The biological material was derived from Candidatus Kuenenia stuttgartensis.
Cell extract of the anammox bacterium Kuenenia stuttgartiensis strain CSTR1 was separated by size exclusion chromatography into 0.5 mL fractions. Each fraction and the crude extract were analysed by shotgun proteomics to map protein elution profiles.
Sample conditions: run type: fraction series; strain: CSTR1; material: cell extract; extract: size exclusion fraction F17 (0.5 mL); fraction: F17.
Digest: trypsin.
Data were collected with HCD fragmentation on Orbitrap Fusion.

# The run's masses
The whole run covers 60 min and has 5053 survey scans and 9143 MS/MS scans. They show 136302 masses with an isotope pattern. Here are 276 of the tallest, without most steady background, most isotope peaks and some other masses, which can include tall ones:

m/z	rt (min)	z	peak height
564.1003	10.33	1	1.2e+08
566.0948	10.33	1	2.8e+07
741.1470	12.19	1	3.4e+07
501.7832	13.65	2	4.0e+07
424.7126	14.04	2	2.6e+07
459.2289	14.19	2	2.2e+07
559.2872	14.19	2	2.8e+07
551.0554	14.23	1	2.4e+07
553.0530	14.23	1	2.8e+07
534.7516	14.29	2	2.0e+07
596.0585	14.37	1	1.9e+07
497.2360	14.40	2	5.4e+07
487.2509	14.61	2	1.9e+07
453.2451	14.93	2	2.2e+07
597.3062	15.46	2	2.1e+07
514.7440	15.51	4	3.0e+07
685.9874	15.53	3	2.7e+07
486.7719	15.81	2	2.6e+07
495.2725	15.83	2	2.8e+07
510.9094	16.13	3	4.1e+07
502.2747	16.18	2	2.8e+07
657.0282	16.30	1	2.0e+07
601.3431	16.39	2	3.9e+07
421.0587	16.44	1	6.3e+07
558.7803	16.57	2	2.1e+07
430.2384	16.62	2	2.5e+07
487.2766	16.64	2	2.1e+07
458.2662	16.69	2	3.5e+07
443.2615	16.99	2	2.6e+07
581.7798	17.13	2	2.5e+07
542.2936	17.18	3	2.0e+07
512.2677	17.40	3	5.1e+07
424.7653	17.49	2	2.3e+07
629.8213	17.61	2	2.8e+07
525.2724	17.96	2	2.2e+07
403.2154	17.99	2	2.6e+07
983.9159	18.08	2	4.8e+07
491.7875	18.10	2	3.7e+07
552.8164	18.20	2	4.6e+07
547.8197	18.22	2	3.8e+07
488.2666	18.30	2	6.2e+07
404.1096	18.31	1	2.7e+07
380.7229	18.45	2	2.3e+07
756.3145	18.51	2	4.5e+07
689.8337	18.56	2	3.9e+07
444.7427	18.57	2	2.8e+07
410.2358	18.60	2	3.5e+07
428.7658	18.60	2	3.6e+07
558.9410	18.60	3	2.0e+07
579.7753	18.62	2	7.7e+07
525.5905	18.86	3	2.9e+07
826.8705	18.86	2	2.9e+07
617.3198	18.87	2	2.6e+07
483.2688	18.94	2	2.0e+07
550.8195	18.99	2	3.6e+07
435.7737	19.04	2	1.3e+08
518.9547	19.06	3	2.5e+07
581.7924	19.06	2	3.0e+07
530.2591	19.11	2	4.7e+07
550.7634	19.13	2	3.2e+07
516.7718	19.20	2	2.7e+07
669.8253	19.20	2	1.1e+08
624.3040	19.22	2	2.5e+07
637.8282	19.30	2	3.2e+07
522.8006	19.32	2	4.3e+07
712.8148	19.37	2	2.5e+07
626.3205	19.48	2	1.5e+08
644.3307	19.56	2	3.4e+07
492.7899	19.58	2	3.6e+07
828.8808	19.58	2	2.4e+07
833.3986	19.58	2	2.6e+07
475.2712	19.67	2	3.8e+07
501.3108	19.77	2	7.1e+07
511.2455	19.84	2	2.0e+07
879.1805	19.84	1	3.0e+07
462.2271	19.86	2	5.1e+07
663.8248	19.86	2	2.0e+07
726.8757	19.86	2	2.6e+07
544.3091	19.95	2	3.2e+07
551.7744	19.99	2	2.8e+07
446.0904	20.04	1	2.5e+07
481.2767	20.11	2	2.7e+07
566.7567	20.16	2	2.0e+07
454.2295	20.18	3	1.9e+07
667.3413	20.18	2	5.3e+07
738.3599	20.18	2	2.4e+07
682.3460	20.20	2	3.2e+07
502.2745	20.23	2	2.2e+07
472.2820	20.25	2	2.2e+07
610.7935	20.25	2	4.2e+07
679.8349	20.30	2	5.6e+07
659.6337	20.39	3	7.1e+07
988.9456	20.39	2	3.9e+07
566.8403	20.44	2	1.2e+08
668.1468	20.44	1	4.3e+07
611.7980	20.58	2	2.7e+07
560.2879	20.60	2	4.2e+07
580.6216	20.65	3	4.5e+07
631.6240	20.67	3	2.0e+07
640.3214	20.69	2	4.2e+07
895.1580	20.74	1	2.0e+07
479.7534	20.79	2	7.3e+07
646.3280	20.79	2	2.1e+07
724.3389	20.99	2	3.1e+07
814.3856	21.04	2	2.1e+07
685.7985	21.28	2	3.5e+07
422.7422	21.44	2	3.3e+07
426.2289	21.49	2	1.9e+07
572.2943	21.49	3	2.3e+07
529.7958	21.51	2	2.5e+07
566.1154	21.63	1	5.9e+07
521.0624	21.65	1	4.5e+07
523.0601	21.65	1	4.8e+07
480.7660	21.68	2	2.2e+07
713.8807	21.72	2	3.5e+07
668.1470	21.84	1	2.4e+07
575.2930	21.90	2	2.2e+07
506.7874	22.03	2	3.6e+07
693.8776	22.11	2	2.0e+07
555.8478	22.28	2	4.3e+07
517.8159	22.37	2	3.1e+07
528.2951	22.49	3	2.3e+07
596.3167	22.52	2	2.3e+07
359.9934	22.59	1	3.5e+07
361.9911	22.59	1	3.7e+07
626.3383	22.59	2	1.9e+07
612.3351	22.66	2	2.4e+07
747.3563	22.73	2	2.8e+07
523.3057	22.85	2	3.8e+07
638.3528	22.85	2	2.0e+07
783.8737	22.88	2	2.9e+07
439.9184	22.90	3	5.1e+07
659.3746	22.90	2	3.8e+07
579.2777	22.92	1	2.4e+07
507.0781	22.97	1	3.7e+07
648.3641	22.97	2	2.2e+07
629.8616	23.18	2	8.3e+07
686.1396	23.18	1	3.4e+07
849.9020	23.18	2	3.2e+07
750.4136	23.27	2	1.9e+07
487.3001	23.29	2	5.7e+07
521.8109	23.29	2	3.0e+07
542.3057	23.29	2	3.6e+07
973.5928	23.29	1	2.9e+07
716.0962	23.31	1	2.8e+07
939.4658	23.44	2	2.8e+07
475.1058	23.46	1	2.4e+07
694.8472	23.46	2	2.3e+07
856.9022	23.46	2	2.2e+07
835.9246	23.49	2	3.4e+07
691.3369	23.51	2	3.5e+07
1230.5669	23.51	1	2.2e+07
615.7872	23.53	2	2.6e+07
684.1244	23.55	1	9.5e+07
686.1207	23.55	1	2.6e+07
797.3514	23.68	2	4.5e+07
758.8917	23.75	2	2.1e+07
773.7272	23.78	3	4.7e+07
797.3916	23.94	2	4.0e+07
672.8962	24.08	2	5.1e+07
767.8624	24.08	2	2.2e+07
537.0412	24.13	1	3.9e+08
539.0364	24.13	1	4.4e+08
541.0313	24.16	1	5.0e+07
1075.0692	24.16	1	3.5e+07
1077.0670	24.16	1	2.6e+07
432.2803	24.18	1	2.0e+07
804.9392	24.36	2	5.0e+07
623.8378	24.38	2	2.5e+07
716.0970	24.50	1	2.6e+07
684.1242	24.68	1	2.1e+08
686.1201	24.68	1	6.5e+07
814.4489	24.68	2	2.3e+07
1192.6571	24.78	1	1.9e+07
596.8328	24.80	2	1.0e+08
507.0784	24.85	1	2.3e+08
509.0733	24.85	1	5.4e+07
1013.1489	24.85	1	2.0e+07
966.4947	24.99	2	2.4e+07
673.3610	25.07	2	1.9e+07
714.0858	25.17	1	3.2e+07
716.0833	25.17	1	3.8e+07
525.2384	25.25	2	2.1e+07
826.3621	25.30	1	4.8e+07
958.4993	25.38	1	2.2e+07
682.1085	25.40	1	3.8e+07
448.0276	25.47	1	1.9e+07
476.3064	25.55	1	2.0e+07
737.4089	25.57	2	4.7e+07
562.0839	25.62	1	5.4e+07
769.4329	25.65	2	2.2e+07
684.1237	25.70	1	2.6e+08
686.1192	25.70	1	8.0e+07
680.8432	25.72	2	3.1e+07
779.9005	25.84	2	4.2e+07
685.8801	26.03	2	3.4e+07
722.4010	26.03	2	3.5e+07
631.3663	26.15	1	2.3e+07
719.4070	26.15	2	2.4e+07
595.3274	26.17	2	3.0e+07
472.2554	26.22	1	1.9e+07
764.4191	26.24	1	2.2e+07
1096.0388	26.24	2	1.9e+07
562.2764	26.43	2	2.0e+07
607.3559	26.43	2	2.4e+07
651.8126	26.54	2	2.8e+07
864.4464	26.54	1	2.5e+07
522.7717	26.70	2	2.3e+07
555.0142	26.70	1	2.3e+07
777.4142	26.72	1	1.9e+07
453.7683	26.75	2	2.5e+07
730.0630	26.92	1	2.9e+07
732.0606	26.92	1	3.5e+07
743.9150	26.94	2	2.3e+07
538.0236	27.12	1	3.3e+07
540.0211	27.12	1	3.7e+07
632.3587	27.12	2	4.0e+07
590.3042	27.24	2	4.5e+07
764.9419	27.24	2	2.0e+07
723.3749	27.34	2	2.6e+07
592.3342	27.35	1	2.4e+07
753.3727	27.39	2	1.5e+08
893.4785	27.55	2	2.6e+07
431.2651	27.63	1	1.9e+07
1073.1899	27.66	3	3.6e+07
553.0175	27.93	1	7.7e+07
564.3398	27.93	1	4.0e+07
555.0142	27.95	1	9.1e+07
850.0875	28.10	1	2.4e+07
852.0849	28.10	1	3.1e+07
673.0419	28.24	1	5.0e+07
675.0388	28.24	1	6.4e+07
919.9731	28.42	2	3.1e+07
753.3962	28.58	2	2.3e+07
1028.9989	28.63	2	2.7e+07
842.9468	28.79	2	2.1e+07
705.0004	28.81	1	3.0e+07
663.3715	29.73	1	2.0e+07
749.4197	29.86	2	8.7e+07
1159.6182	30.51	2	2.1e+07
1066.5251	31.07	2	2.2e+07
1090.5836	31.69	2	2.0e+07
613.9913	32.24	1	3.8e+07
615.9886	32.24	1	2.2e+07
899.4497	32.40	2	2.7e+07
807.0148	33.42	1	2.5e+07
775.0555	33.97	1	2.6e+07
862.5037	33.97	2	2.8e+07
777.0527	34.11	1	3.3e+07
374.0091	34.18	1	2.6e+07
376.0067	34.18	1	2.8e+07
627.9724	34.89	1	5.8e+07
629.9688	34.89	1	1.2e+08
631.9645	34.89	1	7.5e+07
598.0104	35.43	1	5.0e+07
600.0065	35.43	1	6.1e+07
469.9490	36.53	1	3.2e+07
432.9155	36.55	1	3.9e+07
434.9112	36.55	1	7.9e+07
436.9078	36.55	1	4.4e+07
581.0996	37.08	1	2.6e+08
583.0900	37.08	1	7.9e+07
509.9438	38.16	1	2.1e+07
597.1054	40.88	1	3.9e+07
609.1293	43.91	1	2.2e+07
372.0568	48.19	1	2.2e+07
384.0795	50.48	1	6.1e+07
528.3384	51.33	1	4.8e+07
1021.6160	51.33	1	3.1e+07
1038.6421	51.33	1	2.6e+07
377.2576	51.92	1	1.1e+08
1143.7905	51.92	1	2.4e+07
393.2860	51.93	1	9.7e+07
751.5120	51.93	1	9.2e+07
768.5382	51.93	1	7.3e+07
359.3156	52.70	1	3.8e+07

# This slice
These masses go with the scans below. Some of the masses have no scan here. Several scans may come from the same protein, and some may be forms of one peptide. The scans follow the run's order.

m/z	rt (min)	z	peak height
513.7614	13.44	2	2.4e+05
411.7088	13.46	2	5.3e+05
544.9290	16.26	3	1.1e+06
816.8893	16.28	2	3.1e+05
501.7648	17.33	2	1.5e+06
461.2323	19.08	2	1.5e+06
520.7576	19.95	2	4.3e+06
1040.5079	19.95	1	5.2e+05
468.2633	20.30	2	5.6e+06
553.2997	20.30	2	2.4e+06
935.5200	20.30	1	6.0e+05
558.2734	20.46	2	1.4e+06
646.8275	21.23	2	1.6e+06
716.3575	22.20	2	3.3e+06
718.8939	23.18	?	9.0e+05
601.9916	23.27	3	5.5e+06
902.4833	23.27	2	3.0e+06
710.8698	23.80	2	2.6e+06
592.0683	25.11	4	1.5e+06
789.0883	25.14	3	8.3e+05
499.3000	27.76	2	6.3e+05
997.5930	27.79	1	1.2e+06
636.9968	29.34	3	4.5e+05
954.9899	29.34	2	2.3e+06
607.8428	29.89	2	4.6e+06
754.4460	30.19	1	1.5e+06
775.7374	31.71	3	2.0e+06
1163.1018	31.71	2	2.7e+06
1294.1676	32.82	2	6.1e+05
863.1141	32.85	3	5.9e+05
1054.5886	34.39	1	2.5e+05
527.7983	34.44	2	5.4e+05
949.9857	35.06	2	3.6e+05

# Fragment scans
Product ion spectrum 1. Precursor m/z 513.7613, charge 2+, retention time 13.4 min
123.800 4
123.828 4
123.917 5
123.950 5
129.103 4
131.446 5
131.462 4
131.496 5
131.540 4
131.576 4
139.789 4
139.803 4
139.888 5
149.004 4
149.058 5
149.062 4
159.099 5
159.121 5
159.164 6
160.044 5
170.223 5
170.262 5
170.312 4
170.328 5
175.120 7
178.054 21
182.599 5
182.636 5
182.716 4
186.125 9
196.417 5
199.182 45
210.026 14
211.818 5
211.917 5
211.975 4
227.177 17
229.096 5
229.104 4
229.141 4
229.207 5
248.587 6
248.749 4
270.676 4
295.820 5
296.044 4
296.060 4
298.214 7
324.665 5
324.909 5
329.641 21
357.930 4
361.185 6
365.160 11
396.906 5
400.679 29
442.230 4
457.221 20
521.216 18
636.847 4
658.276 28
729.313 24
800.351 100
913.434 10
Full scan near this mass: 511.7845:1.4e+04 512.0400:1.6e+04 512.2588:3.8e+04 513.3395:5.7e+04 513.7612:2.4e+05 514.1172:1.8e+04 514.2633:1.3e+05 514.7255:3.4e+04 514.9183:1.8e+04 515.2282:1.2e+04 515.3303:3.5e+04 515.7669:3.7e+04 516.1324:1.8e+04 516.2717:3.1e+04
Fragment annotation:
- y1, 175.120
- y3, 361.185
- y4, 521.216
- y5, 658.276
- y5++, 329.641
- y6, 729.313
- y6++, 365.160
- y7, 800.351
- y7++, 400.679
- y8, 913.434
- y8++, 457.221
- b2, 227.177
- b3, 298.214
- a2, 199.182
Candidate peptides: {"IIAAHC(cam)GER": "99%"}
From: 3-isopropylmalate dehydratase large subunit (leuC, Q1Q122, Kuenenia stuttgartiensis)

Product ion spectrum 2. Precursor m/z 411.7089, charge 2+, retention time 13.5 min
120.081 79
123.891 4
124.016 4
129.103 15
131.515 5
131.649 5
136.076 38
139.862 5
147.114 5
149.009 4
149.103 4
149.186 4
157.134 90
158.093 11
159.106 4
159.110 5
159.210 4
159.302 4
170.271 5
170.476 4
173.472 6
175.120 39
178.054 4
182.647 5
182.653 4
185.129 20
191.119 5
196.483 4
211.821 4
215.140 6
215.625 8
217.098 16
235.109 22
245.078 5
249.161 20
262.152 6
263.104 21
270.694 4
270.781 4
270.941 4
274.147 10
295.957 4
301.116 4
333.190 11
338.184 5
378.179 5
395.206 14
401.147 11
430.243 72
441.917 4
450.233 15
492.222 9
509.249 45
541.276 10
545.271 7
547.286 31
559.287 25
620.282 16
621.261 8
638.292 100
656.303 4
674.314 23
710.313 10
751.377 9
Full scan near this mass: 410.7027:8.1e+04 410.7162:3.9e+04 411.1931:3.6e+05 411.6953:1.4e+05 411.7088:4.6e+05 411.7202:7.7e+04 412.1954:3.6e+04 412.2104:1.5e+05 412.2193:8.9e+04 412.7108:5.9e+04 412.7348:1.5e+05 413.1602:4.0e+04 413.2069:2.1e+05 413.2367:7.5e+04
Fragment annotation:
- y1, 175.120
- y2, 338.184
- y3, 395.206
- y4, 509.249
- y5, 638.292
- y6, 751.377
- b2, 185.129
- y1-NH3, 158.093
- y3-NH3, 378.179
- y4-NH3, 492.222
- y5-H2O, 620.282
- y5-NH3, 621.261
- a2, 157.134
- int(ENG), 301.116
- immonium Y, 136.076
Candidate peptides: {"ALENGYR": "99%"}
From: 3-isopropylmalate dehydrogenase (leuB, Q1Q7G3, Kuenenia stuttgartiensis)

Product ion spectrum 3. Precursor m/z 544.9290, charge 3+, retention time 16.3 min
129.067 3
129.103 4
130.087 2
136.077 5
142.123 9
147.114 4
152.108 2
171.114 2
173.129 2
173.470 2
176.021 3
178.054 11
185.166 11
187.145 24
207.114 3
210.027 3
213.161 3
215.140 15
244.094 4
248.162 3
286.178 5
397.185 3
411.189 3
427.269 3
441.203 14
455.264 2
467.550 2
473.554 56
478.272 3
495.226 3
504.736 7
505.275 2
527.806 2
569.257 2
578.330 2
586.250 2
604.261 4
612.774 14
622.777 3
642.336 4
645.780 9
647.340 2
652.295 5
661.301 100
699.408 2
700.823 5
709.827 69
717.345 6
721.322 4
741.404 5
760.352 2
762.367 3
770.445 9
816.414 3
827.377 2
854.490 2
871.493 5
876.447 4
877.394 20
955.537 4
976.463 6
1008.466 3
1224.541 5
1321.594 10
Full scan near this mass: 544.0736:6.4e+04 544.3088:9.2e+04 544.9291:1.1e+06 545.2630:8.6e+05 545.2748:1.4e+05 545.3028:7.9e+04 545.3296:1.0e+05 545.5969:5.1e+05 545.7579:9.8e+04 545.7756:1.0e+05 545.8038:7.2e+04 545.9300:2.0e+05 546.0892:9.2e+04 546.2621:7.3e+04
Fragment annotation:
- y1, 147.114
- y2, 248.162
- y4, 495.226
- y6, 721.322
- y8, 1008.466
- y8++, 504.736
- y9++, 569.257
- y10, 1224.541
- y10++, 612.774
- y11, 1321.594
- y11++, 661.301
- y11+++, 441.203
- y12++, 709.827
- y12+++, 473.554
- y13++, 760.352
- b2, 215.140
- y1-H2O, 129.103
- y1-NH3, 130.087
- y10-NH3++, 604.261
- y11-H2O++, 652.295
- y12-H2O++, 700.823
- b5-H2O, 478.272
- a2, 187.145
- int(PPSE), 411.189
Candidate peptides: {"ITPPSEMRPESC(cam)TK": "99%"}
From: 3-isopropylmalate dehydratase large subunit (leuC, Q1Q122, Kuenenia stuttgartiensis)

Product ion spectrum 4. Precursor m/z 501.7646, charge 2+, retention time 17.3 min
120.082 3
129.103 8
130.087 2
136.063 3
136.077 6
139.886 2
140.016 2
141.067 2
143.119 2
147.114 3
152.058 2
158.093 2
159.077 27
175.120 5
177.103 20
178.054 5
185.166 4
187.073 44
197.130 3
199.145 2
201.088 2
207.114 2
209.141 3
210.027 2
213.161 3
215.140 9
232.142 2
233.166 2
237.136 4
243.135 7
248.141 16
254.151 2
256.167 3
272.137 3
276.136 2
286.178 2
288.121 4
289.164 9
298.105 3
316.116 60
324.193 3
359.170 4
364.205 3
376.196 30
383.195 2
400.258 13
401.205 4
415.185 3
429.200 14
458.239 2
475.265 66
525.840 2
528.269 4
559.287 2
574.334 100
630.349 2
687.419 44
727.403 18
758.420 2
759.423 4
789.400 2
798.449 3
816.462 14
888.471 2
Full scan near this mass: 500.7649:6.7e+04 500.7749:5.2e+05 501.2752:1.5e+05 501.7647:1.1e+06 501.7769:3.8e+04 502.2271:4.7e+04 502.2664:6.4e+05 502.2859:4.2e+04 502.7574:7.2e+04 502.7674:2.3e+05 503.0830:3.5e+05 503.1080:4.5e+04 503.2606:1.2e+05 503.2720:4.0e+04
Fragment annotation:
- y1, 147.114
- y5, 574.334
- y6, 687.419
- b2, 201.088
- b3, 316.116
- b4, 429.200
- y1-H2O, 129.103
- y1-NH3, 130.087
- b3-H2O, 298.105
- a3, 288.121
- a4, 401.205
- int(IAA), 256.167
Candidate peptides: {"EADIAAREK": "30%", "another sequence or form": "70%"}
From: Peptidase (KsCSTR_18580, A0A6G7GPW7, Kuenenia stuttgartiensis), if the peptide is right

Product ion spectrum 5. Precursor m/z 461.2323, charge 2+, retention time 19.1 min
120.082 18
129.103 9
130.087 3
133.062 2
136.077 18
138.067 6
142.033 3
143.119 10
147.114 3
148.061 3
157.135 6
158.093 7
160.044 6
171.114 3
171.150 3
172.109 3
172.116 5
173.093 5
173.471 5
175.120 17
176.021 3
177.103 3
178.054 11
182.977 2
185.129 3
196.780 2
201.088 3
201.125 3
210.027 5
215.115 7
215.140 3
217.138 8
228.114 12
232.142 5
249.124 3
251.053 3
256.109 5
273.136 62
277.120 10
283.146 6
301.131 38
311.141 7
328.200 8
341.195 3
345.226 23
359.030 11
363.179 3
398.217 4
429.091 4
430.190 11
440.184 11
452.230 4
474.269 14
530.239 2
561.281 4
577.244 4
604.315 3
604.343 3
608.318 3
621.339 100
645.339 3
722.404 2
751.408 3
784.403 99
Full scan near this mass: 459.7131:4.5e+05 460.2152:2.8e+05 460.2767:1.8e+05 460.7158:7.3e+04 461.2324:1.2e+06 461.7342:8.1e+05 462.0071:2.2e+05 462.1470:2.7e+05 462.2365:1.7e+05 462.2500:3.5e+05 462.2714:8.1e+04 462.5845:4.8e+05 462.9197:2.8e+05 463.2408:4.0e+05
Fragment annotation:
- y1, 175.120
- y2, 232.142
- y3, 345.226
- y4, 474.269
- y5, 621.339
- y6, 784.403
- b2, 301.131
- b4, 577.244
- y1-NH3, 158.093
- y2-NH3, 215.115
- y3-NH3, 328.200
- y5-NH3, 604.315
- b3-H2O, 430.190
- a2, 273.136
- precursor-H2O++, 452.230
- int(IG-CO), 143.119
- int(IG), 171.114
- int(FE-CO), 249.124
- int(FE), 277.120
- int(YF-CO), 283.146
- int(YF), 311.141
- int(YFE), 440.184
- immonium F, 120.082
- immonium Y, 136.077
Candidate peptides: {"HYFEIGR": "99%"}
From: 3-isopropylmalate dehydratase large subunit (leuC, Q1Q122, Kuenenia stuttgartiensis)

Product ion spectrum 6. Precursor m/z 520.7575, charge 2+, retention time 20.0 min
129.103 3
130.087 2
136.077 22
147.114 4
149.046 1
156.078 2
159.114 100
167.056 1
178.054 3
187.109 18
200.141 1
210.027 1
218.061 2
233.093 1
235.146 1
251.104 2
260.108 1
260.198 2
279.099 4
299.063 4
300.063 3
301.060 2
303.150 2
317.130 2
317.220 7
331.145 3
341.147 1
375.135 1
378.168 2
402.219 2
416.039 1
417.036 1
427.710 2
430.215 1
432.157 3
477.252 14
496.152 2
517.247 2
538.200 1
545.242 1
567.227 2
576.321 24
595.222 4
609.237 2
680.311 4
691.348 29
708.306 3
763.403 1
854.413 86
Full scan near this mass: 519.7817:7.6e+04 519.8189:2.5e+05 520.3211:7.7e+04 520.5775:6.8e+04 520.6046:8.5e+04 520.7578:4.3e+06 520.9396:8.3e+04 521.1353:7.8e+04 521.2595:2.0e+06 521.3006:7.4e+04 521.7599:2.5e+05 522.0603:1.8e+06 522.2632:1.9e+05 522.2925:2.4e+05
Fragment annotation:
- y1, 147.114
- y2, 260.198
- y3, 317.220
- y4, 477.252
- y5, 576.321
- y6, 691.348
- y7, 854.413
- y7++, 427.710
- b2, 187.109
- y1-H2O, 129.103
- y1-NH3, 130.087
- a2, 159.114
- int(C(cam)G), 218.061
- int(YD-CO), 251.104
- int(VC(cam)), 260.108
- int(YD), 279.099
- int(VC(cam)G), 317.130
- int(C(cam)GI), 331.145
- int(DVC(cam)), 375.135
- int(VYD), 378.168
- int(VC(cam)GI), 430.215
- int(DVC(cam)G), 432.157
- int(YDVC(cam)), 538.200
- immonium Y, 136.077
Candidate peptides: {"SVYDVC(cam)GIK": "99%"}
From: 3-isopropylmalate dehydratase large subunit (leuC, Q1Q122, Kuenenia stuttgartiensis)

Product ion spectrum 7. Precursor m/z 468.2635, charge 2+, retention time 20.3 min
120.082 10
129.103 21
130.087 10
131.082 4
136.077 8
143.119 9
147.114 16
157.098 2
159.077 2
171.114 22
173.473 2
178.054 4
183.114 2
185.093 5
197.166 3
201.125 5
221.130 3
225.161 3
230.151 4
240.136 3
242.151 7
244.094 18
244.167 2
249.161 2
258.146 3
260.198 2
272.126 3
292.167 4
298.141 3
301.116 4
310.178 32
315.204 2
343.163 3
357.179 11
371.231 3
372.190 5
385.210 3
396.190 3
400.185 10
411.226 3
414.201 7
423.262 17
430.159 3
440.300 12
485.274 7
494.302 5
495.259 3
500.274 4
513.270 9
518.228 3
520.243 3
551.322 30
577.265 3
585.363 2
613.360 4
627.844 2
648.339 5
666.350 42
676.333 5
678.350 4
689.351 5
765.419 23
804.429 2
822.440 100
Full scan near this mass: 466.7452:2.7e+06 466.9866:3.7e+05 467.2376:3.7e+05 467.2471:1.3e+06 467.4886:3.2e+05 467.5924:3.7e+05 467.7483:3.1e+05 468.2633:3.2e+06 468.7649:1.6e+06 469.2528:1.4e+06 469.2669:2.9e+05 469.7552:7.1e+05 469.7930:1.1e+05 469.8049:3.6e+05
Fragment annotation:
- y1, 147.114
- y2, 310.178
- y3, 423.262
- y4, 494.302
- y5, 551.322
- y6, 666.350
- y7, 765.419
- y8, 822.440
- b2, 171.114
- b4, 385.210
- b6, 513.270
- y1-H2O, 129.103
- y1-NH3, 130.087
- y2-H2O, 292.167
- y6-H2O, 648.339
- y8-H2O, 804.429
- b6-H2O, 495.259
- a2, 143.119
- a6, 485.274
- int(GV), 157.098
- int(GAL), 242.151
- int(DGA), 244.094
- int(GVD), 272.126
- int(VDGA), 343.163
- int(DGAL), 357.179
- immonium Y, 136.077
Candidate peptides: {"IGVDGALYK": "99%"}
From: 3-isopropylmalate dehydratase large subunit (leuC, Q1Q122, Kuenenia stuttgartiensis)

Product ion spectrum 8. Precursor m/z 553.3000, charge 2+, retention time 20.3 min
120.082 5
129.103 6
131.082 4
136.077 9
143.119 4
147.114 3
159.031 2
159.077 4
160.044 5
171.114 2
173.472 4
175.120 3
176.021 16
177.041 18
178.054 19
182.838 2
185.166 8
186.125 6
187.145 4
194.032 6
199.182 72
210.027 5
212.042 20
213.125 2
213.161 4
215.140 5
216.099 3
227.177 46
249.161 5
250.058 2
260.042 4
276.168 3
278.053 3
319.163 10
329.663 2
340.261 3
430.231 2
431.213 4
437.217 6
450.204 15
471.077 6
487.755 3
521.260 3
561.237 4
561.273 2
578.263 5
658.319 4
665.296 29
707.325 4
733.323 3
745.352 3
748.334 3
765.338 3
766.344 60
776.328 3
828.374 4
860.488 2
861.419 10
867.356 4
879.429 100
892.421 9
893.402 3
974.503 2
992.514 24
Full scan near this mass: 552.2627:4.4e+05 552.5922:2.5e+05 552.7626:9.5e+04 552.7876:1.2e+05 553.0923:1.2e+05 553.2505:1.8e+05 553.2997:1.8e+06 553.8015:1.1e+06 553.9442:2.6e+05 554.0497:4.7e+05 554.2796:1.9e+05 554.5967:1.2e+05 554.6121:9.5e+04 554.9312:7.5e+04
Fragment annotation:
- y1, 147.114
- y3, 319.163
- y4, 450.204
- y5, 578.263
- y6, 665.296
- y7, 766.344
- y8, 879.429
- y9, 992.514
- b2, 227.177
- b3, 340.261
- y1-H2O, 129.103
- y5-NH3, 561.237
- y7-H2O, 748.334
- y8-H2O, 861.419
- y8-H2O++, 431.213
- y9-H2O, 974.503
- y9-H2O++, 487.755
- a2, 199.182
- int(LT-CO), 187.145
- int(LT), 215.140
- int(SQ), 216.099
- int(LTSQ), 430.231
Candidate peptides: {"ILLTSQMGDK": "99%"}
From: 3-isopropylmalate dehydrogenase (leuB, Q1Q7G3, Kuenenia stuttgartiensis)

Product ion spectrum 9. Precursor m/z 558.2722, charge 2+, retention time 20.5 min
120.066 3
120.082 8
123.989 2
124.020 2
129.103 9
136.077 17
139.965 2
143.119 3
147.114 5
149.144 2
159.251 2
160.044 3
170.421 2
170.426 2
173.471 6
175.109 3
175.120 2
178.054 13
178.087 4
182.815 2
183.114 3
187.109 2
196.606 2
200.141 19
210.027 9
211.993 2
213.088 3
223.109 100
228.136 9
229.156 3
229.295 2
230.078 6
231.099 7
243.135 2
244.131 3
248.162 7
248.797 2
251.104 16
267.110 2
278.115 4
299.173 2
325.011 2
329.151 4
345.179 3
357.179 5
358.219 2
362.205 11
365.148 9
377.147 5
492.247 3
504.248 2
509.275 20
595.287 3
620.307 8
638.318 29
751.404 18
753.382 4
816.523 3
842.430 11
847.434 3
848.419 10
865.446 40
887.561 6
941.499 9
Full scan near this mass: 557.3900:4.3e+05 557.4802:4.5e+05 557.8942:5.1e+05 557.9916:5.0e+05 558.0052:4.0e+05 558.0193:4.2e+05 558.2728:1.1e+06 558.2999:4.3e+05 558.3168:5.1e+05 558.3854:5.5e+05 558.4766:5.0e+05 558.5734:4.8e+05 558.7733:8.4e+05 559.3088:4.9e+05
Fragment annotation:
- y1, 147.114
- y2, 248.162
- y3, 362.205
- y4, 509.275
- y5, 638.318
- y6, 751.404
- y7, 865.446
- b2, 251.104
- b3, 365.148
- y1-H2O, 129.103
- y3-NH3, 345.179
- y4-NH3, 492.247
- y5-H2O, 620.307
- y7-H2O, 847.434
- y7-NH3, 848.419
- a2, 223.109
- int(NI-CO), 200.141
- int(NI), 228.136
- int(IE), 243.135
- int(YN), 278.115
- int(NIE), 357.179
- int(NIEF), 504.248
- immonium F, 120.082
- immonium Y, 136.077
Candidate peptides: {"SYNIEFNTK": "99%"}
From: GDP-L-fucose synthase (fcl, A0A6G7GXR4, Kuenenia stuttgartiensis)

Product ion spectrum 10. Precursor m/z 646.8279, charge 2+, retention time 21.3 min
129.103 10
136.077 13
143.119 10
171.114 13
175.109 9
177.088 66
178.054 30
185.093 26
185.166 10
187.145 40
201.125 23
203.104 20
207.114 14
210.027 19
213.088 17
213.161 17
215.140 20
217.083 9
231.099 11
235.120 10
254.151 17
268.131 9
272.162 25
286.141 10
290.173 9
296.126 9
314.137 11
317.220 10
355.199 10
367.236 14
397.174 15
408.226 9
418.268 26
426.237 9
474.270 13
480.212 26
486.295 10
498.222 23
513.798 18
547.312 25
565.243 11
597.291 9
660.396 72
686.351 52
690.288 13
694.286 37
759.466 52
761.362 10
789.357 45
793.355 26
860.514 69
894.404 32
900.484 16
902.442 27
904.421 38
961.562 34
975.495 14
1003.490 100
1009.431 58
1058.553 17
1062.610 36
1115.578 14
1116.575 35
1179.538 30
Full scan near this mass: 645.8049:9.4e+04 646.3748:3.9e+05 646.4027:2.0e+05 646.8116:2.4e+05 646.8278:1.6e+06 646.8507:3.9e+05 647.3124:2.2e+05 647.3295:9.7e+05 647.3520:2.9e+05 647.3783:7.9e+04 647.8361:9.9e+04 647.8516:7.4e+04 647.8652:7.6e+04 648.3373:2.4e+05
Fragment annotation:
- y4, 474.270
- y6, 686.351
- y8, 900.484
- y10, 1058.553
- a2, 207.114
- immonium Y, 136.077
Candidate peptides: {"AYSATIPDGIER": "90%"}
From: Putative glucosylglycerate synthase (KsCSTR_46950, Q1PW44, Kuenenia stuttgartiensis)
Apparently also in the isolation window: ETTTTVLETGLK, 2+, precursor 646.85. Ions: b2 231.099, y3 317.220, y4 418.268, y5 547.312, y6 660.396, y7 759.466, y8 860.514, y9 961.562, y10 1062.610

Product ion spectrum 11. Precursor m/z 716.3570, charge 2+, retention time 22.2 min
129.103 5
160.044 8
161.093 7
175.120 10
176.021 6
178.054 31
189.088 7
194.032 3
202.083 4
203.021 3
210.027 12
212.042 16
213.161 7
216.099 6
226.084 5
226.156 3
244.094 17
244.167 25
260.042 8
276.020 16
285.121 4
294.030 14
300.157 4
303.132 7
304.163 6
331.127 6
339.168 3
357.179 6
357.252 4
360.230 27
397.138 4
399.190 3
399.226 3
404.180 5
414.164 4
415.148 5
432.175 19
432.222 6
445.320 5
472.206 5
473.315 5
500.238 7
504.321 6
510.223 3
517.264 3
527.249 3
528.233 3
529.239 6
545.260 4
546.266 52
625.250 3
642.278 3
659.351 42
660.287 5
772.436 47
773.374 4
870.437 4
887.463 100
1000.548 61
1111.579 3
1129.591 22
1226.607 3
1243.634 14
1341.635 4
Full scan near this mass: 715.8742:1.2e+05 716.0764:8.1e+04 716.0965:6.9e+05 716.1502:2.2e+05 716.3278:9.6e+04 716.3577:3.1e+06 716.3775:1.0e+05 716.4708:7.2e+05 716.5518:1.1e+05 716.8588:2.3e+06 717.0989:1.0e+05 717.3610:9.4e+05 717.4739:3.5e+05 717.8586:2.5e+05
Fragment annotation:
- y1, 175.120
- y2, 304.163
- y3, 432.222
- y4, 546.266
- y5, 659.351
- y6, 772.436
- y7, 887.463
- y8, 1000.548
- y9, 1129.591
- y10, 1243.634
- b2, 189.088
- b3, 303.132
- b4, 432.175
- b5, 545.260
- b6, 660.287
- b7, 773.374
- y4-NH3, 529.239
- y7-NH3, 870.437
- y9-H2O, 1111.579
- y10-NH3, 1226.607
- b3-H2O, 285.121
- b4-H2O, 414.164
- b4-NH3, 415.148
- b5-H2O, 527.249
- b5-NH3, 528.233
- b6-H2O, 642.278
- a2, 161.093
- a4, 404.180
- a5, 517.264
- int(SN), 202.083
- int(NE-CO), 216.099
- int(NE-H2O), 226.084
- int(NE), 244.094
- int(SNE), 331.127
- int(NEL-H2O), 339.168
- int(NEL), 357.179
- int(NELD), 472.206
Candidate peptides: {"TSNELDLINQER": "99%"}
From: GDP-L-fucose synthase (fcl, A0A6G7GXR4, Kuenenia stuttgartiensis)

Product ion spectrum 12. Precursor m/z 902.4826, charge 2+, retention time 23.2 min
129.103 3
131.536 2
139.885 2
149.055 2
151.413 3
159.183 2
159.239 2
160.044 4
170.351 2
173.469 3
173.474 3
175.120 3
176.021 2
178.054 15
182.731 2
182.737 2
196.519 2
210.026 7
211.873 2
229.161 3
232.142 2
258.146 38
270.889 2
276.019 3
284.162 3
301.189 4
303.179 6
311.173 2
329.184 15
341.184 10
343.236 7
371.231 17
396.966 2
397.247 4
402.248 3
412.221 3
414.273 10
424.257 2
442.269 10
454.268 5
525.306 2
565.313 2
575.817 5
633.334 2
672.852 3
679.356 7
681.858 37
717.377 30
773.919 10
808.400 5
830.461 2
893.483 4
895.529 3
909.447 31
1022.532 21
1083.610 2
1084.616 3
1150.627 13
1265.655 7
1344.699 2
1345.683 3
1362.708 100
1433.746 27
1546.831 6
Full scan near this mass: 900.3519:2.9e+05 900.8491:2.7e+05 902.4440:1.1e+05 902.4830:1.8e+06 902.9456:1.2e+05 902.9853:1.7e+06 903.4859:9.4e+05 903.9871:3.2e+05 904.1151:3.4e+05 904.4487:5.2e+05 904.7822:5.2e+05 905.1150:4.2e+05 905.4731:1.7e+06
Fragment annotation:
- y1, 175.120
- y2, 232.142
- y3, 303.179
- y4, 402.248
- y5, 565.313
- y6, 679.356
- y7, 808.400
- y8, 909.447
- y9, 1022.532
- y10, 1150.627
- y10++, 575.817
- y11, 1265.655
- y11++, 633.334
- y12, 1362.708
- y12++, 681.858
- y13, 1433.746
- y13++, 717.377
- y14, 1546.831
- y14++, 773.919
- y15++, 830.461
- b3, 258.146
- b4, 371.231
- b5, 442.269
- b9, 895.529
- y12-H2O, 1344.699
- y12-NH3, 1345.683
- y12-H2O++, 672.852
- b5-H2O, 424.257
- a4, 343.236
- a5, 414.273
- precursor-H2O++, 893.483
- int(PDK), 341.184
- int(APDK), 412.221
- int(PDKI), 454.268
Candidate peptides: {"SGIIAPDKITENYVAGR": "99%"}
From: 3-isopropylmalate dehydratase large subunit (leuC, Q1Q122, Kuenenia stuttgartiensis)

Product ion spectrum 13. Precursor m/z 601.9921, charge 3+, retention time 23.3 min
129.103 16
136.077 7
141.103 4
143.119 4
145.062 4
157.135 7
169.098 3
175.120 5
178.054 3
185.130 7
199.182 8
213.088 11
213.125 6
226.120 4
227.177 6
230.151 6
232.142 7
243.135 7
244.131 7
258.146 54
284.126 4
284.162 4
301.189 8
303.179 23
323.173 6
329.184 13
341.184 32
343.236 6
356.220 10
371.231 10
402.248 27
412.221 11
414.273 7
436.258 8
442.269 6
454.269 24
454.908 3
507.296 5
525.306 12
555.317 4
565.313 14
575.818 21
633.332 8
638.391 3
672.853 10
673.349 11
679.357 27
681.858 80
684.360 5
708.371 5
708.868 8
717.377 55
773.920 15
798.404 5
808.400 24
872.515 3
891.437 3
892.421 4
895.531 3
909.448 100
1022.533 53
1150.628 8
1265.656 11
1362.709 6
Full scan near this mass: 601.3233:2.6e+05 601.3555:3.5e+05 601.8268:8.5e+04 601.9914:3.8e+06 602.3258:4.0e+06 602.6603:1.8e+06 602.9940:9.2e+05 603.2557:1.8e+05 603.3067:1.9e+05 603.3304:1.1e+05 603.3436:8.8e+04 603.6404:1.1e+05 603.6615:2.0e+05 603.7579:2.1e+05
Same neutral mass as scan 12, in a different charge state and at about the same time. Recurring here: that scan's y10, y10++, y11, y11++, y12, y12++, y13++ and y14++.
Fragment annotation:
- y1, 175.120
- y2, 232.142
- y3, 303.179
- y4, 402.248
- y5, 565.313
- y6, 679.357
- y7, 808.400
- y8, 909.448
- y9, 1022.533
- y10, 1150.628
- y10++, 575.818
- y11, 1265.656
- y11++, 633.332
- y12, 1362.709
- y12++, 681.858
- y13++, 717.377
- y14++, 773.920
- b2, 145.062
- b3, 258.146
- b4, 371.231
- b5, 442.269
- b9, 895.531
- y8-H2O, 891.437
- y8-NH3, 892.421
- y12-H2O++, 672.853
- y12-NH3++, 673.349
- y13-H2O++, 708.371
- y13-NH3++, 708.868
- a3, 230.151
- a4, 343.236
- a5, 414.273
- int(AP-CO), 141.103
- int(IA-CO), 157.135
- int(AP), 169.098
- int(IA), 185.130
- int(II-CO), 199.182
- int(PD), 213.088
- int(II), 227.177
- int(DK), 244.131
- int(APD), 284.126
- int(PDK), 341.184
- int(APDK), 412.221
- int(PDKI), 454.269
- int(PDKIT), 555.317
- int(PDKITE), 684.360
- immonium Y, 136.077
Candidate peptides: {"SGIIAPDKITENYVAGR": "99%"}
From: 3-isopropylmalate dehydratase large subunit (leuC, Q1Q122, Kuenenia stuttgartiensis)

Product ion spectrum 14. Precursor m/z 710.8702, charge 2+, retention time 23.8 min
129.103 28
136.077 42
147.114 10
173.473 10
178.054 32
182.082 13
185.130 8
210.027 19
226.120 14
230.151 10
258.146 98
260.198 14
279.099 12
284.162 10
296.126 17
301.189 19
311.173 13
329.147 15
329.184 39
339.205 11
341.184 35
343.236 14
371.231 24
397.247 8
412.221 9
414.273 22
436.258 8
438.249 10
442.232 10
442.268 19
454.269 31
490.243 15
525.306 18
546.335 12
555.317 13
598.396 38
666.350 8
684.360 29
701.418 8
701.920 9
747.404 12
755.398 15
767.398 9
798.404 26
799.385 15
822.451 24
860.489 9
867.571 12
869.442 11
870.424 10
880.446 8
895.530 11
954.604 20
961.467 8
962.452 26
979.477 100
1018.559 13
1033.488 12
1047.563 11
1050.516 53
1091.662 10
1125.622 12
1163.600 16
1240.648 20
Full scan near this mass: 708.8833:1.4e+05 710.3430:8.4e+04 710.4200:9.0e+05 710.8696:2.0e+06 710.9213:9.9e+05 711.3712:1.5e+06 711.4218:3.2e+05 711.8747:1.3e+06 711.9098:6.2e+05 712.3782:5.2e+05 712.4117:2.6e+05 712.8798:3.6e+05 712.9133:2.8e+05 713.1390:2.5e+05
Compared with scan 12, the neutral mass is about 383.22 Da lighter. Shared peaks include scan 12's b3, b4, b5 and b9. Shifted by that mass, divided by the ion's charge: that scan's y5 to 182.082 (y1 here), y6 to 296.126 (y2 here), y10 to 767.398 (y6 here), y12 to 979.477 (y8 here), y12++ to 490.243 (y8++ here).
Fragment annotation:
- y1, 182.082
- y2, 296.126
- y6, 767.398
- y8, 979.477
- y8++, 490.243
- y9, 1050.516
- y10, 1163.600
- b3, 258.146
- b4, 371.231
- b5, 442.268
- b9, 895.530
- b11, 1125.622
- y2-NH3, 279.099
- y8-H2O, 961.467
- y8-NH3, 962.452
- y9-NH3, 1033.488
- a3, 230.151
- a4, 343.236
- a5, 414.273
- int(IA), 185.130
- int(PDK), 341.184
- int(APDK), 412.221
- int(PDKI), 454.269
- int(PDKIT), 555.317
- int(PDKITE), 684.360
- immonium Y, 136.077
Candidate peptides: {"SGIIAPDKITENY": "99%"}
From: 3-isopropylmalate dehydratase large subunit (leuC, Q1Q122, Kuenenia stuttgartiensis)

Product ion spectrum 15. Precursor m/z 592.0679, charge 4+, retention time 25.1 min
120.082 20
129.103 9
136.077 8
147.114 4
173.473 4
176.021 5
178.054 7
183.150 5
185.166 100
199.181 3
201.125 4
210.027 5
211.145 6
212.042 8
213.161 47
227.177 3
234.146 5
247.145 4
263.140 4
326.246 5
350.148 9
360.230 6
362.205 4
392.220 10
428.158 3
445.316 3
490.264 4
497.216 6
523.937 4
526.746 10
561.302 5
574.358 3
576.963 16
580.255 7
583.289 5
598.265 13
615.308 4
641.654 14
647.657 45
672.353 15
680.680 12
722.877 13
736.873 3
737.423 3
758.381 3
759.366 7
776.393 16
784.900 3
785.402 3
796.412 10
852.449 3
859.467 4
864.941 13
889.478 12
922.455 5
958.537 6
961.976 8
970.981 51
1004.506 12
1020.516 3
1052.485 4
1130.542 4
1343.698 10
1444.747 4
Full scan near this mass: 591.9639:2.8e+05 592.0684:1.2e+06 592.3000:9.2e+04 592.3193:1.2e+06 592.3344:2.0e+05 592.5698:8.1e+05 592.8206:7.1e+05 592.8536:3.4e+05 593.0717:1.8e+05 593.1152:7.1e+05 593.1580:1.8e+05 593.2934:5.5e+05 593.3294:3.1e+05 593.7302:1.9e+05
Fragment annotation:
- y1, 147.114
- y2, 234.146
- y3, 362.205
- y4, 490.264
- y5, 561.302
- y7, 776.393
- y8, 889.478
- y9, 1004.506
- y12, 1343.698
- y12++, 672.353
- y13, 1444.747
- y13++, 722.877
- y14++, 796.412
- y15++, 864.941
- y15+++, 576.963
- y16++, 922.455
- y16+++, 615.308
- y17++, 970.981
- y17+++, 647.657
- y18++, 1020.516
- y18+++, 680.680
- b2, 213.161
- b3, 326.246
- b15++, 859.467
- y1-H2O, 129.103
- y7-H2O, 758.381
- y7-NH3, 759.366
- y17-H2O++, 961.976
- a2, 185.166
- int(PDH), 350.148
- int(PDHF), 497.216
- int(PDHFT), 598.265
- immonium F, 120.082
Candidate peptides: {"IVLVPDHFTPNKDIQSAQQSK": "99%"}
From: 3-isopropylmalate dehydratase large subunit (leuC, Q1Q122, Kuenenia stuttgartiensis)

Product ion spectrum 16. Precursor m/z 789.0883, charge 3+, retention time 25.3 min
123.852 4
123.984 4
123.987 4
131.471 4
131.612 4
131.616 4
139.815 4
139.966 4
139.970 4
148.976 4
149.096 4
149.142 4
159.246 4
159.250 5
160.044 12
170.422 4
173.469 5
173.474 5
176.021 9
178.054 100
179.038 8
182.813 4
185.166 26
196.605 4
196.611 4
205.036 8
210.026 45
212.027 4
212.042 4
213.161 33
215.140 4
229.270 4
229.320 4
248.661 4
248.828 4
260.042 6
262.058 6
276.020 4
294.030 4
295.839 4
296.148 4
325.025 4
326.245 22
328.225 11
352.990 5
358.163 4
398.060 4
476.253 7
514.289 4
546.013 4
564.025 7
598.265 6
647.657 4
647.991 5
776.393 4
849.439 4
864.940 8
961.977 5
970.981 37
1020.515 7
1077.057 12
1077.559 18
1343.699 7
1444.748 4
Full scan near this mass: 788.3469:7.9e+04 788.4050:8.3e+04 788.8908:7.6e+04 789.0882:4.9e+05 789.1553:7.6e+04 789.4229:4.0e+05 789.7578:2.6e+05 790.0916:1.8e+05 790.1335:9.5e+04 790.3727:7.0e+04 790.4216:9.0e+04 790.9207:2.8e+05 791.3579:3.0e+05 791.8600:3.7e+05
Same neutral mass as scan 15, in a different charge state and at about the same time. The peaks in common include scan 15's b2, b3, y7, y12, y13, y15++, y17++ and y18++.
Fragment annotation:
- y7, 776.393
- y12, 1343.699
- y13, 1444.748
- y15++, 864.940
- y17++, 970.981
- y18++, 1020.515
- y19++, 1077.057
- b2, 213.161
- b3, 326.245
- y17-H2O++, 961.977
- a2, 185.166
- int(PDHFT), 598.265
- y19++ iso1, 1077.559
Candidate peptides: {"IVLVPDHFTPNKDIQSAQQSK": "90%"}
From: 3-isopropylmalate dehydratase large subunit (leuC, Q1Q122, Kuenenia stuttgartiensis)

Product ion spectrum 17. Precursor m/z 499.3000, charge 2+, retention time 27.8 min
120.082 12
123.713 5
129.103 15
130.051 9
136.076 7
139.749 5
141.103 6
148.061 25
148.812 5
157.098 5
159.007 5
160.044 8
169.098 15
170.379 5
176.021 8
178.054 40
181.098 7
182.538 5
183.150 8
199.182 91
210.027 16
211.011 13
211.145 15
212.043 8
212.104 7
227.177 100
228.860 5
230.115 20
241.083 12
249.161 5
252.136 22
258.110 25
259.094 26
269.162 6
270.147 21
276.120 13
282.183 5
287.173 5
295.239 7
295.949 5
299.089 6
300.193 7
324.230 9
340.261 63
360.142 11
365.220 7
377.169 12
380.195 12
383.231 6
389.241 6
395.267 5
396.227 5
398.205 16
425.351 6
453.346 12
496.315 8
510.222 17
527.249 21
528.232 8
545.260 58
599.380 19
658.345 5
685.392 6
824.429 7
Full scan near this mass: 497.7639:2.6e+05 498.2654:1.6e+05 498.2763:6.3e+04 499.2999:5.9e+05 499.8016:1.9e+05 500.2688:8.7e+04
Fragment annotation:
- y1, 148.061
- y2, 276.120
- y3, 377.169
- y5, 545.260
- y6, 658.345
- b2, 227.177
- b3, 340.261
- b4, 453.346
- y1-H2O, 130.051
- y2-H2O, 258.110
- y2-NH3, 259.094
- y3-NH3, 360.142
- y5-H2O, 527.249
- y5-NH3, 528.232
- a2, 199.182
- a4, 425.351
- int(PA-CO), 141.103
- int(PA), 169.098
- int(IP-CO), 183.150
- int(IP), 211.145
- int(TQ-H2O), 212.104
- int(TQ), 230.115
- int(PAT-H2O), 252.136
- int(PAT), 270.147
- int(IPA), 282.183
- int(IIP), 324.230
- int(IPAT), 383.231
- int(IIPA), 395.267
- int(PATQ), 398.205
Candidate peptides: {"LIIIPATQE": "99%"}
From: 3-isopropylmalate dehydratase large subunit (leuC, Q1Q122, Kuenenia stuttgartiensis)

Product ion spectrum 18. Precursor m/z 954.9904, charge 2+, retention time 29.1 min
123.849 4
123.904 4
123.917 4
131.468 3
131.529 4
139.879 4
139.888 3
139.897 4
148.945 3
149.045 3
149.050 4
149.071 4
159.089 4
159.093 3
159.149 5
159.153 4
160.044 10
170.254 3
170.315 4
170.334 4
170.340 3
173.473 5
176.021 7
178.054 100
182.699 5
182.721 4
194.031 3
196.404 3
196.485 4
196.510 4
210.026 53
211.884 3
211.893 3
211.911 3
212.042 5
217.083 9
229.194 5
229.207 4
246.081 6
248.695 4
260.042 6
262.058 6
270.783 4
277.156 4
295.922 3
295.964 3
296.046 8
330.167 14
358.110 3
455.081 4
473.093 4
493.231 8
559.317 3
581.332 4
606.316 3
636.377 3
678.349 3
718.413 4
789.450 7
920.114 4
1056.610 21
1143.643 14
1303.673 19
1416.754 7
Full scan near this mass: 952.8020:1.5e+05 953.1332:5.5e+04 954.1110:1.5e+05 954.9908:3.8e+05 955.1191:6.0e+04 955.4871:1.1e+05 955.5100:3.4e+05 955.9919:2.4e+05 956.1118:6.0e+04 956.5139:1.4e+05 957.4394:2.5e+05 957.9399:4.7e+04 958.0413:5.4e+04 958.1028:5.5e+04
Fragment annotation:
- y8, 718.413
- y9, 789.450
- y12, 1056.610
- y13, 1143.643
- y14, 1303.673
- y15, 1416.754
- b2, 217.083
- b3, 330.167
- b4, 493.231
- b5, 606.316
- y6-NH3, 559.317
Candidate peptides: {"SEIYLC(cam)SPAVAAASAITGK": "90%"}
From: 3-isopropylmalate dehydratase large subunit (leuC, Q1Q122, Kuenenia stuttgartiensis)

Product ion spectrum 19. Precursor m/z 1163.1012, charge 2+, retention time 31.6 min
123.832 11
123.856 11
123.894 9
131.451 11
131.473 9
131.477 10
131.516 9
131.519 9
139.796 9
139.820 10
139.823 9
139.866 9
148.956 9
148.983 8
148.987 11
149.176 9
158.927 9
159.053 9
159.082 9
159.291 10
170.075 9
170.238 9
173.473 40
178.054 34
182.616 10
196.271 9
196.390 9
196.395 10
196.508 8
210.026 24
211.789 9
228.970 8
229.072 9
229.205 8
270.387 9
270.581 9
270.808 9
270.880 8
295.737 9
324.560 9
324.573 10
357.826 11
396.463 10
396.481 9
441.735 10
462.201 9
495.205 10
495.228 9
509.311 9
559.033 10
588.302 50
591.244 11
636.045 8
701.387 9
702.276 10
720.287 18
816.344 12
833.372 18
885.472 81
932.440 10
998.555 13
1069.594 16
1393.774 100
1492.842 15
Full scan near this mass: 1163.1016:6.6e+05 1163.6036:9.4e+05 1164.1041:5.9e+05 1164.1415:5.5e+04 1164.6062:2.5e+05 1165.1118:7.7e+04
Fragment annotation:
- y5, 588.302
- y6, 701.387
- y8, 885.472
- y9, 998.555
- y10, 1069.594
- y13, 1393.774
- y14, 1492.842
- b4, 462.201
- b5, 591.244
- b6, 720.287
- b7, 833.372
- b8, 932.440
- b6-H2O, 702.276
- b7-NH3, 816.344
- int(PQVAL), 509.311
Candidate peptides: {"EFNAEEIVPQVALPSLPENTK": "98%"}
From: 3-isopropylmalate dehydratase large subunit (leuC, Q1Q122, Kuenenia stuttgartiensis)

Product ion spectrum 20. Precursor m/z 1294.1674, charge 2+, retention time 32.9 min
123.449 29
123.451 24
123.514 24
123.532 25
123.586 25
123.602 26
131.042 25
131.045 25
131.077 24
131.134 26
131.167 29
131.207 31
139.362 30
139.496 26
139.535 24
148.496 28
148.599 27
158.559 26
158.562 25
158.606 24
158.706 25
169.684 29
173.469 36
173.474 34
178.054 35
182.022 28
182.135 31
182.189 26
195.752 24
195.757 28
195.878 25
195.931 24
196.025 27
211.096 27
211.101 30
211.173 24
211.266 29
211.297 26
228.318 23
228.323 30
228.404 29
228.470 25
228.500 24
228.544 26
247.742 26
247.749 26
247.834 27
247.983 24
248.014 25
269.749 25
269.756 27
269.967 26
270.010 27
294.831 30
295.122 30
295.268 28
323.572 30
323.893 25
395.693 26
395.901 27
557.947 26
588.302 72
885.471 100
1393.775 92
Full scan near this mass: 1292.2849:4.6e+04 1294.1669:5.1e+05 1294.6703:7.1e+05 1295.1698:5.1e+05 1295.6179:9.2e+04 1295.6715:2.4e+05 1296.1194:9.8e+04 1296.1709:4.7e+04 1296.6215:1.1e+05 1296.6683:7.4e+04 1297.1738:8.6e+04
Compared with scan 19, the neutral mass is about 262.13 Da heavier. Recurring here: that scan's y5, y8 and y13.
Fragment annotation:
- y5, 588.302
- y8, 885.471
- y13, 1393.775
Candidate peptides: {"VYEFNAEEIVPQVALPSLPENTK": "60%", "another sequence or form": "40%"}
From: 3-isopropylmalate dehydratase large subunit (leuC, Q1Q122, Kuenenia stuttgartiensis), if the peptide is right

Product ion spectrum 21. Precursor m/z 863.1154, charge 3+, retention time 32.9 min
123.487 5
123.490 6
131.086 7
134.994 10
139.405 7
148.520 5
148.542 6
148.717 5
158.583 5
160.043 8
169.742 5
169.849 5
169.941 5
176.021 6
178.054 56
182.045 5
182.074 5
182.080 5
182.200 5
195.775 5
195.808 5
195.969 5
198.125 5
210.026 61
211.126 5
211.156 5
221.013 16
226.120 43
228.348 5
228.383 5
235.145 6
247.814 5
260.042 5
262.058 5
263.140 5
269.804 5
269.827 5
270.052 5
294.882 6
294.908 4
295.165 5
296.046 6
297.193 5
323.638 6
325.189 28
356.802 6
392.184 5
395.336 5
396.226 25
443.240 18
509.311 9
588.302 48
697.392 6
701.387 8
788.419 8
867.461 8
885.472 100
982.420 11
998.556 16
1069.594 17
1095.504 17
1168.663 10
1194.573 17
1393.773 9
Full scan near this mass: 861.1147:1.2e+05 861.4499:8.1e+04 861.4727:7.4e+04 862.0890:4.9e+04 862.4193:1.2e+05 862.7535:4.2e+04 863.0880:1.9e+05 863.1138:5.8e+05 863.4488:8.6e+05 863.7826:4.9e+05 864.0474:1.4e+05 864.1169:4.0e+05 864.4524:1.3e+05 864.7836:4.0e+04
Relative to scan 19, this peptide measures about 262.14 Da heavier. Recurring here: scan 19's y5, y6, y8, y9, y10 and y13. Moved by the same mass: that scan's b6 to 982.420 (b8 here), b7 to 1095.504 (b9 here), b8 to 1194.573 (b10 here).
Fragment annotation:
- y5, 588.302
- y6, 701.387
- y7, 788.419
- y8, 885.472
- y8++, 443.240
- y9, 998.556
- y10, 1069.594
- y11, 1168.663
- y13, 1393.773
- y13++, 697.392
- b2, 263.140
- b3, 392.184
- b8, 982.420
- b9, 1095.504
- b10, 1194.573
- y8-H2O, 867.461
- a2, 235.145
- int(PQ-CO), 198.125
- int(PQ), 226.120
- int(VPQ), 325.189
- int(PQVA), 396.226
- int(PQVAL), 509.311
Candidate peptides: {"VYEFNAEEIVPQVALPSLPENTK": "99%"}
From: 3-isopropylmalate dehydratase large subunit (leuC, Q1Q122, Kuenenia stuttgartiensis)

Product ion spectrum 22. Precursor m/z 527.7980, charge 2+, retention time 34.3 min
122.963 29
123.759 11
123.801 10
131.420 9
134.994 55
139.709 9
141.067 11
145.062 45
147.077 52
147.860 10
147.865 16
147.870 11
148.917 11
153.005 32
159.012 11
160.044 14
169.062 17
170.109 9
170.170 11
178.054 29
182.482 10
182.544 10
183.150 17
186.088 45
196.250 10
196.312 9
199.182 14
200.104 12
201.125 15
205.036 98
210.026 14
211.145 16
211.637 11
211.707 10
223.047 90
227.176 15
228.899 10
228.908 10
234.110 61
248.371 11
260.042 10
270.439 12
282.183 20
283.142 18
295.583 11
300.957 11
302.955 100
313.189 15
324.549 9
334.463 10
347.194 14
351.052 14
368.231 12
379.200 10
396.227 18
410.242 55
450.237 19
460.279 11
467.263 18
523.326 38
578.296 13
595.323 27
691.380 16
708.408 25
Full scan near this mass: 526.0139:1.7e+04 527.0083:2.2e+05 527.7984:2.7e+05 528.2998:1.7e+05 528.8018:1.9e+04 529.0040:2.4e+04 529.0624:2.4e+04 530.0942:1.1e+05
Fragment annotation:
- y2, 147.077
- y3, 234.110
- y4, 347.194
- y5, 460.279
- b2, 186.088
- b3, 283.142
- b4, 396.227
- b5, 467.263
- b6, 595.323
- b7, 708.408
- b2-NH3, 169.062
- b4-NH3, 379.200
- b5-NH3, 450.237
- b6-NH3, 578.296
- b7-NH3, 691.380
- a4, 368.231
- int(PLA), 282.183
- int(LAQ), 313.189
- int(PLAQ), 410.242
- int(PLAQI), 523.326
Candidate peptides: {"ANPLAQILSGA": "99%"}
From: 3-isopropylmalate dehydrogenase (leuB, Q1Q7G3, Kuenenia stuttgartiensis)

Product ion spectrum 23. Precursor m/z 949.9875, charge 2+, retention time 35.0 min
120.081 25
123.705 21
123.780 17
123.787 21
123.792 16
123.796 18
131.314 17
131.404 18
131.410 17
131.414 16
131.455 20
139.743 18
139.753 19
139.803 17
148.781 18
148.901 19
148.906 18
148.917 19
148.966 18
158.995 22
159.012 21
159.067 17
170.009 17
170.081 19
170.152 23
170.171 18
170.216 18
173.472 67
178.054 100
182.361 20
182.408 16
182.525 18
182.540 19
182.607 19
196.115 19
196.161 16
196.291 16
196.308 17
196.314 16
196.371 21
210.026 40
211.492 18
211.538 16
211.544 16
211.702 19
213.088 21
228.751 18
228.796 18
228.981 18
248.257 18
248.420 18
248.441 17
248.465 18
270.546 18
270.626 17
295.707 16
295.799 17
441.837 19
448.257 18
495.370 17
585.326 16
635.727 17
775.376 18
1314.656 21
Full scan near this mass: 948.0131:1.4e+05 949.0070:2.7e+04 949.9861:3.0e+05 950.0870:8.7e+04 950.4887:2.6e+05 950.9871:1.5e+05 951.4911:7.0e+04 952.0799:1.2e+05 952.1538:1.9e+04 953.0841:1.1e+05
Fragment annotation:
- y6, 585.326
- b13, 1314.656
- immonium F, 120.081
Candidate peptides: {"TGFGLFEPIHGSAPDIAGL": "50%", "another sequence or form": "50%"}
From: 3-isopropylmalate dehydrogenase (leuB, Q1Q7G3, Kuenenia stuttgartiensis), if the peptide is right

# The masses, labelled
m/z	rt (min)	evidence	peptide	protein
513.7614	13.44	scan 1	IIAAHC(cam)GER	leuC
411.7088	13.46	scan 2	ALENGYR	leuB
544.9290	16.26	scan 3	ITPPSEMRPESC(cam)TK	leuC
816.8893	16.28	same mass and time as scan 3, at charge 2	ITPPSEMRPESC(cam)TK	leuC
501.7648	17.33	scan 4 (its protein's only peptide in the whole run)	EADIAAREK (only a guess)	Peptidase (A0A6G7GPW7), if the peptide is right (rests on one peptide)
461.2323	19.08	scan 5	HYFEIGR	leuC
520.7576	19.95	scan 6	SVYDVC(cam)GIK	leuC
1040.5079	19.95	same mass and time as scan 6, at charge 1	SVYDVC(cam)GIK	leuC
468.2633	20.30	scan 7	IGVDGALYK	leuC
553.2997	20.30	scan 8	ILLTSQMGDK	leuB
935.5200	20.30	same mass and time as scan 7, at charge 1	IGVDGALYK	leuC
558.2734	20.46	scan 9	SYNIEFNTK	fcl
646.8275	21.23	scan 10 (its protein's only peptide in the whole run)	AYSATIPDGIER	Putative glucosylglycerate synthase (Q1PW44) (rests on one peptide)
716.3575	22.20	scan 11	TSNELDLINQER	fcl
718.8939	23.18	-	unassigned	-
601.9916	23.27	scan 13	SGIIAPDKITENYVAGR	leuC
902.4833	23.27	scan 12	SGIIAPDKITENYVAGR	leuC
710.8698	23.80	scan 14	SGIIAPDKITENY	leuC
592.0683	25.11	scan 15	IVLVPDHFTPNKDIQSAQQSK	leuC
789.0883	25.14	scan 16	IVLVPDHFTPNKDIQSAQQSK	leuC
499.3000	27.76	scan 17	LIIIPATQE	leuC
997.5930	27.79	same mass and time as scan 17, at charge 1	LIIIPATQE	leuC
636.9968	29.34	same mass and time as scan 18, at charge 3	SEIYLC(cam)SPAVAAASAITGK	leuC
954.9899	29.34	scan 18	SEIYLC(cam)SPAVAAASAITGK	leuC
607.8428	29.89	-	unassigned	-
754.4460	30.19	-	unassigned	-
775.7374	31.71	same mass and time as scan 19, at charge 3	EFNAEEIVPQVALPSLPENTK	leuC
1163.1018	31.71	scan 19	EFNAEEIVPQVALPSLPENTK	leuC
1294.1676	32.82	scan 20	VYEFNAEEIVPQVALPSLPENTK (uncertain)	leuC, if the peptide is right
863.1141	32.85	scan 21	VYEFNAEEIVPQVALPSLPENTK	leuC
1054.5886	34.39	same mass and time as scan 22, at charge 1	ANPLAQILSGA	leuB
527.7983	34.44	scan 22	ANPLAQILSGA	leuB
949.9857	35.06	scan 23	TGFGLFEPIHGSAPDIAGL (only a guess)	leuB, if the peptide is right

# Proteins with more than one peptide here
- Scans 1, 3, 5, 6, 7, 12, 13, 14, 15, 16, 17, 18, 19 and 21: 12 peptides of 3-isopropylmalate dehydratase large subunit (leuC, Q1Q122, Kuenenia stuttgartiensis). These scans cover residues 16-24, 67-87, 100-106, 193-201, 232-248, 267-298, 333-341 and 401-433 of its 437 residues. Scan 20 may belong here too.
- Scans 2, 8 and 22: 3 peptides of 3-isopropylmalate dehydrogenase (leuB, Q1Q7G3, Kuenenia stuttgartiensis). These scans cover residues 300-310, 333-339 and 353-362 of its 380 residues. Scan 23 may belong here too.
- Scans 9 and 11: 2 peptides of GDP-L-fucose synthase (fcl, A0A6G7GXR4, Kuenenia stuttgartiensis). These scans cover residues 36-47 and 150-158 of its 314 residues.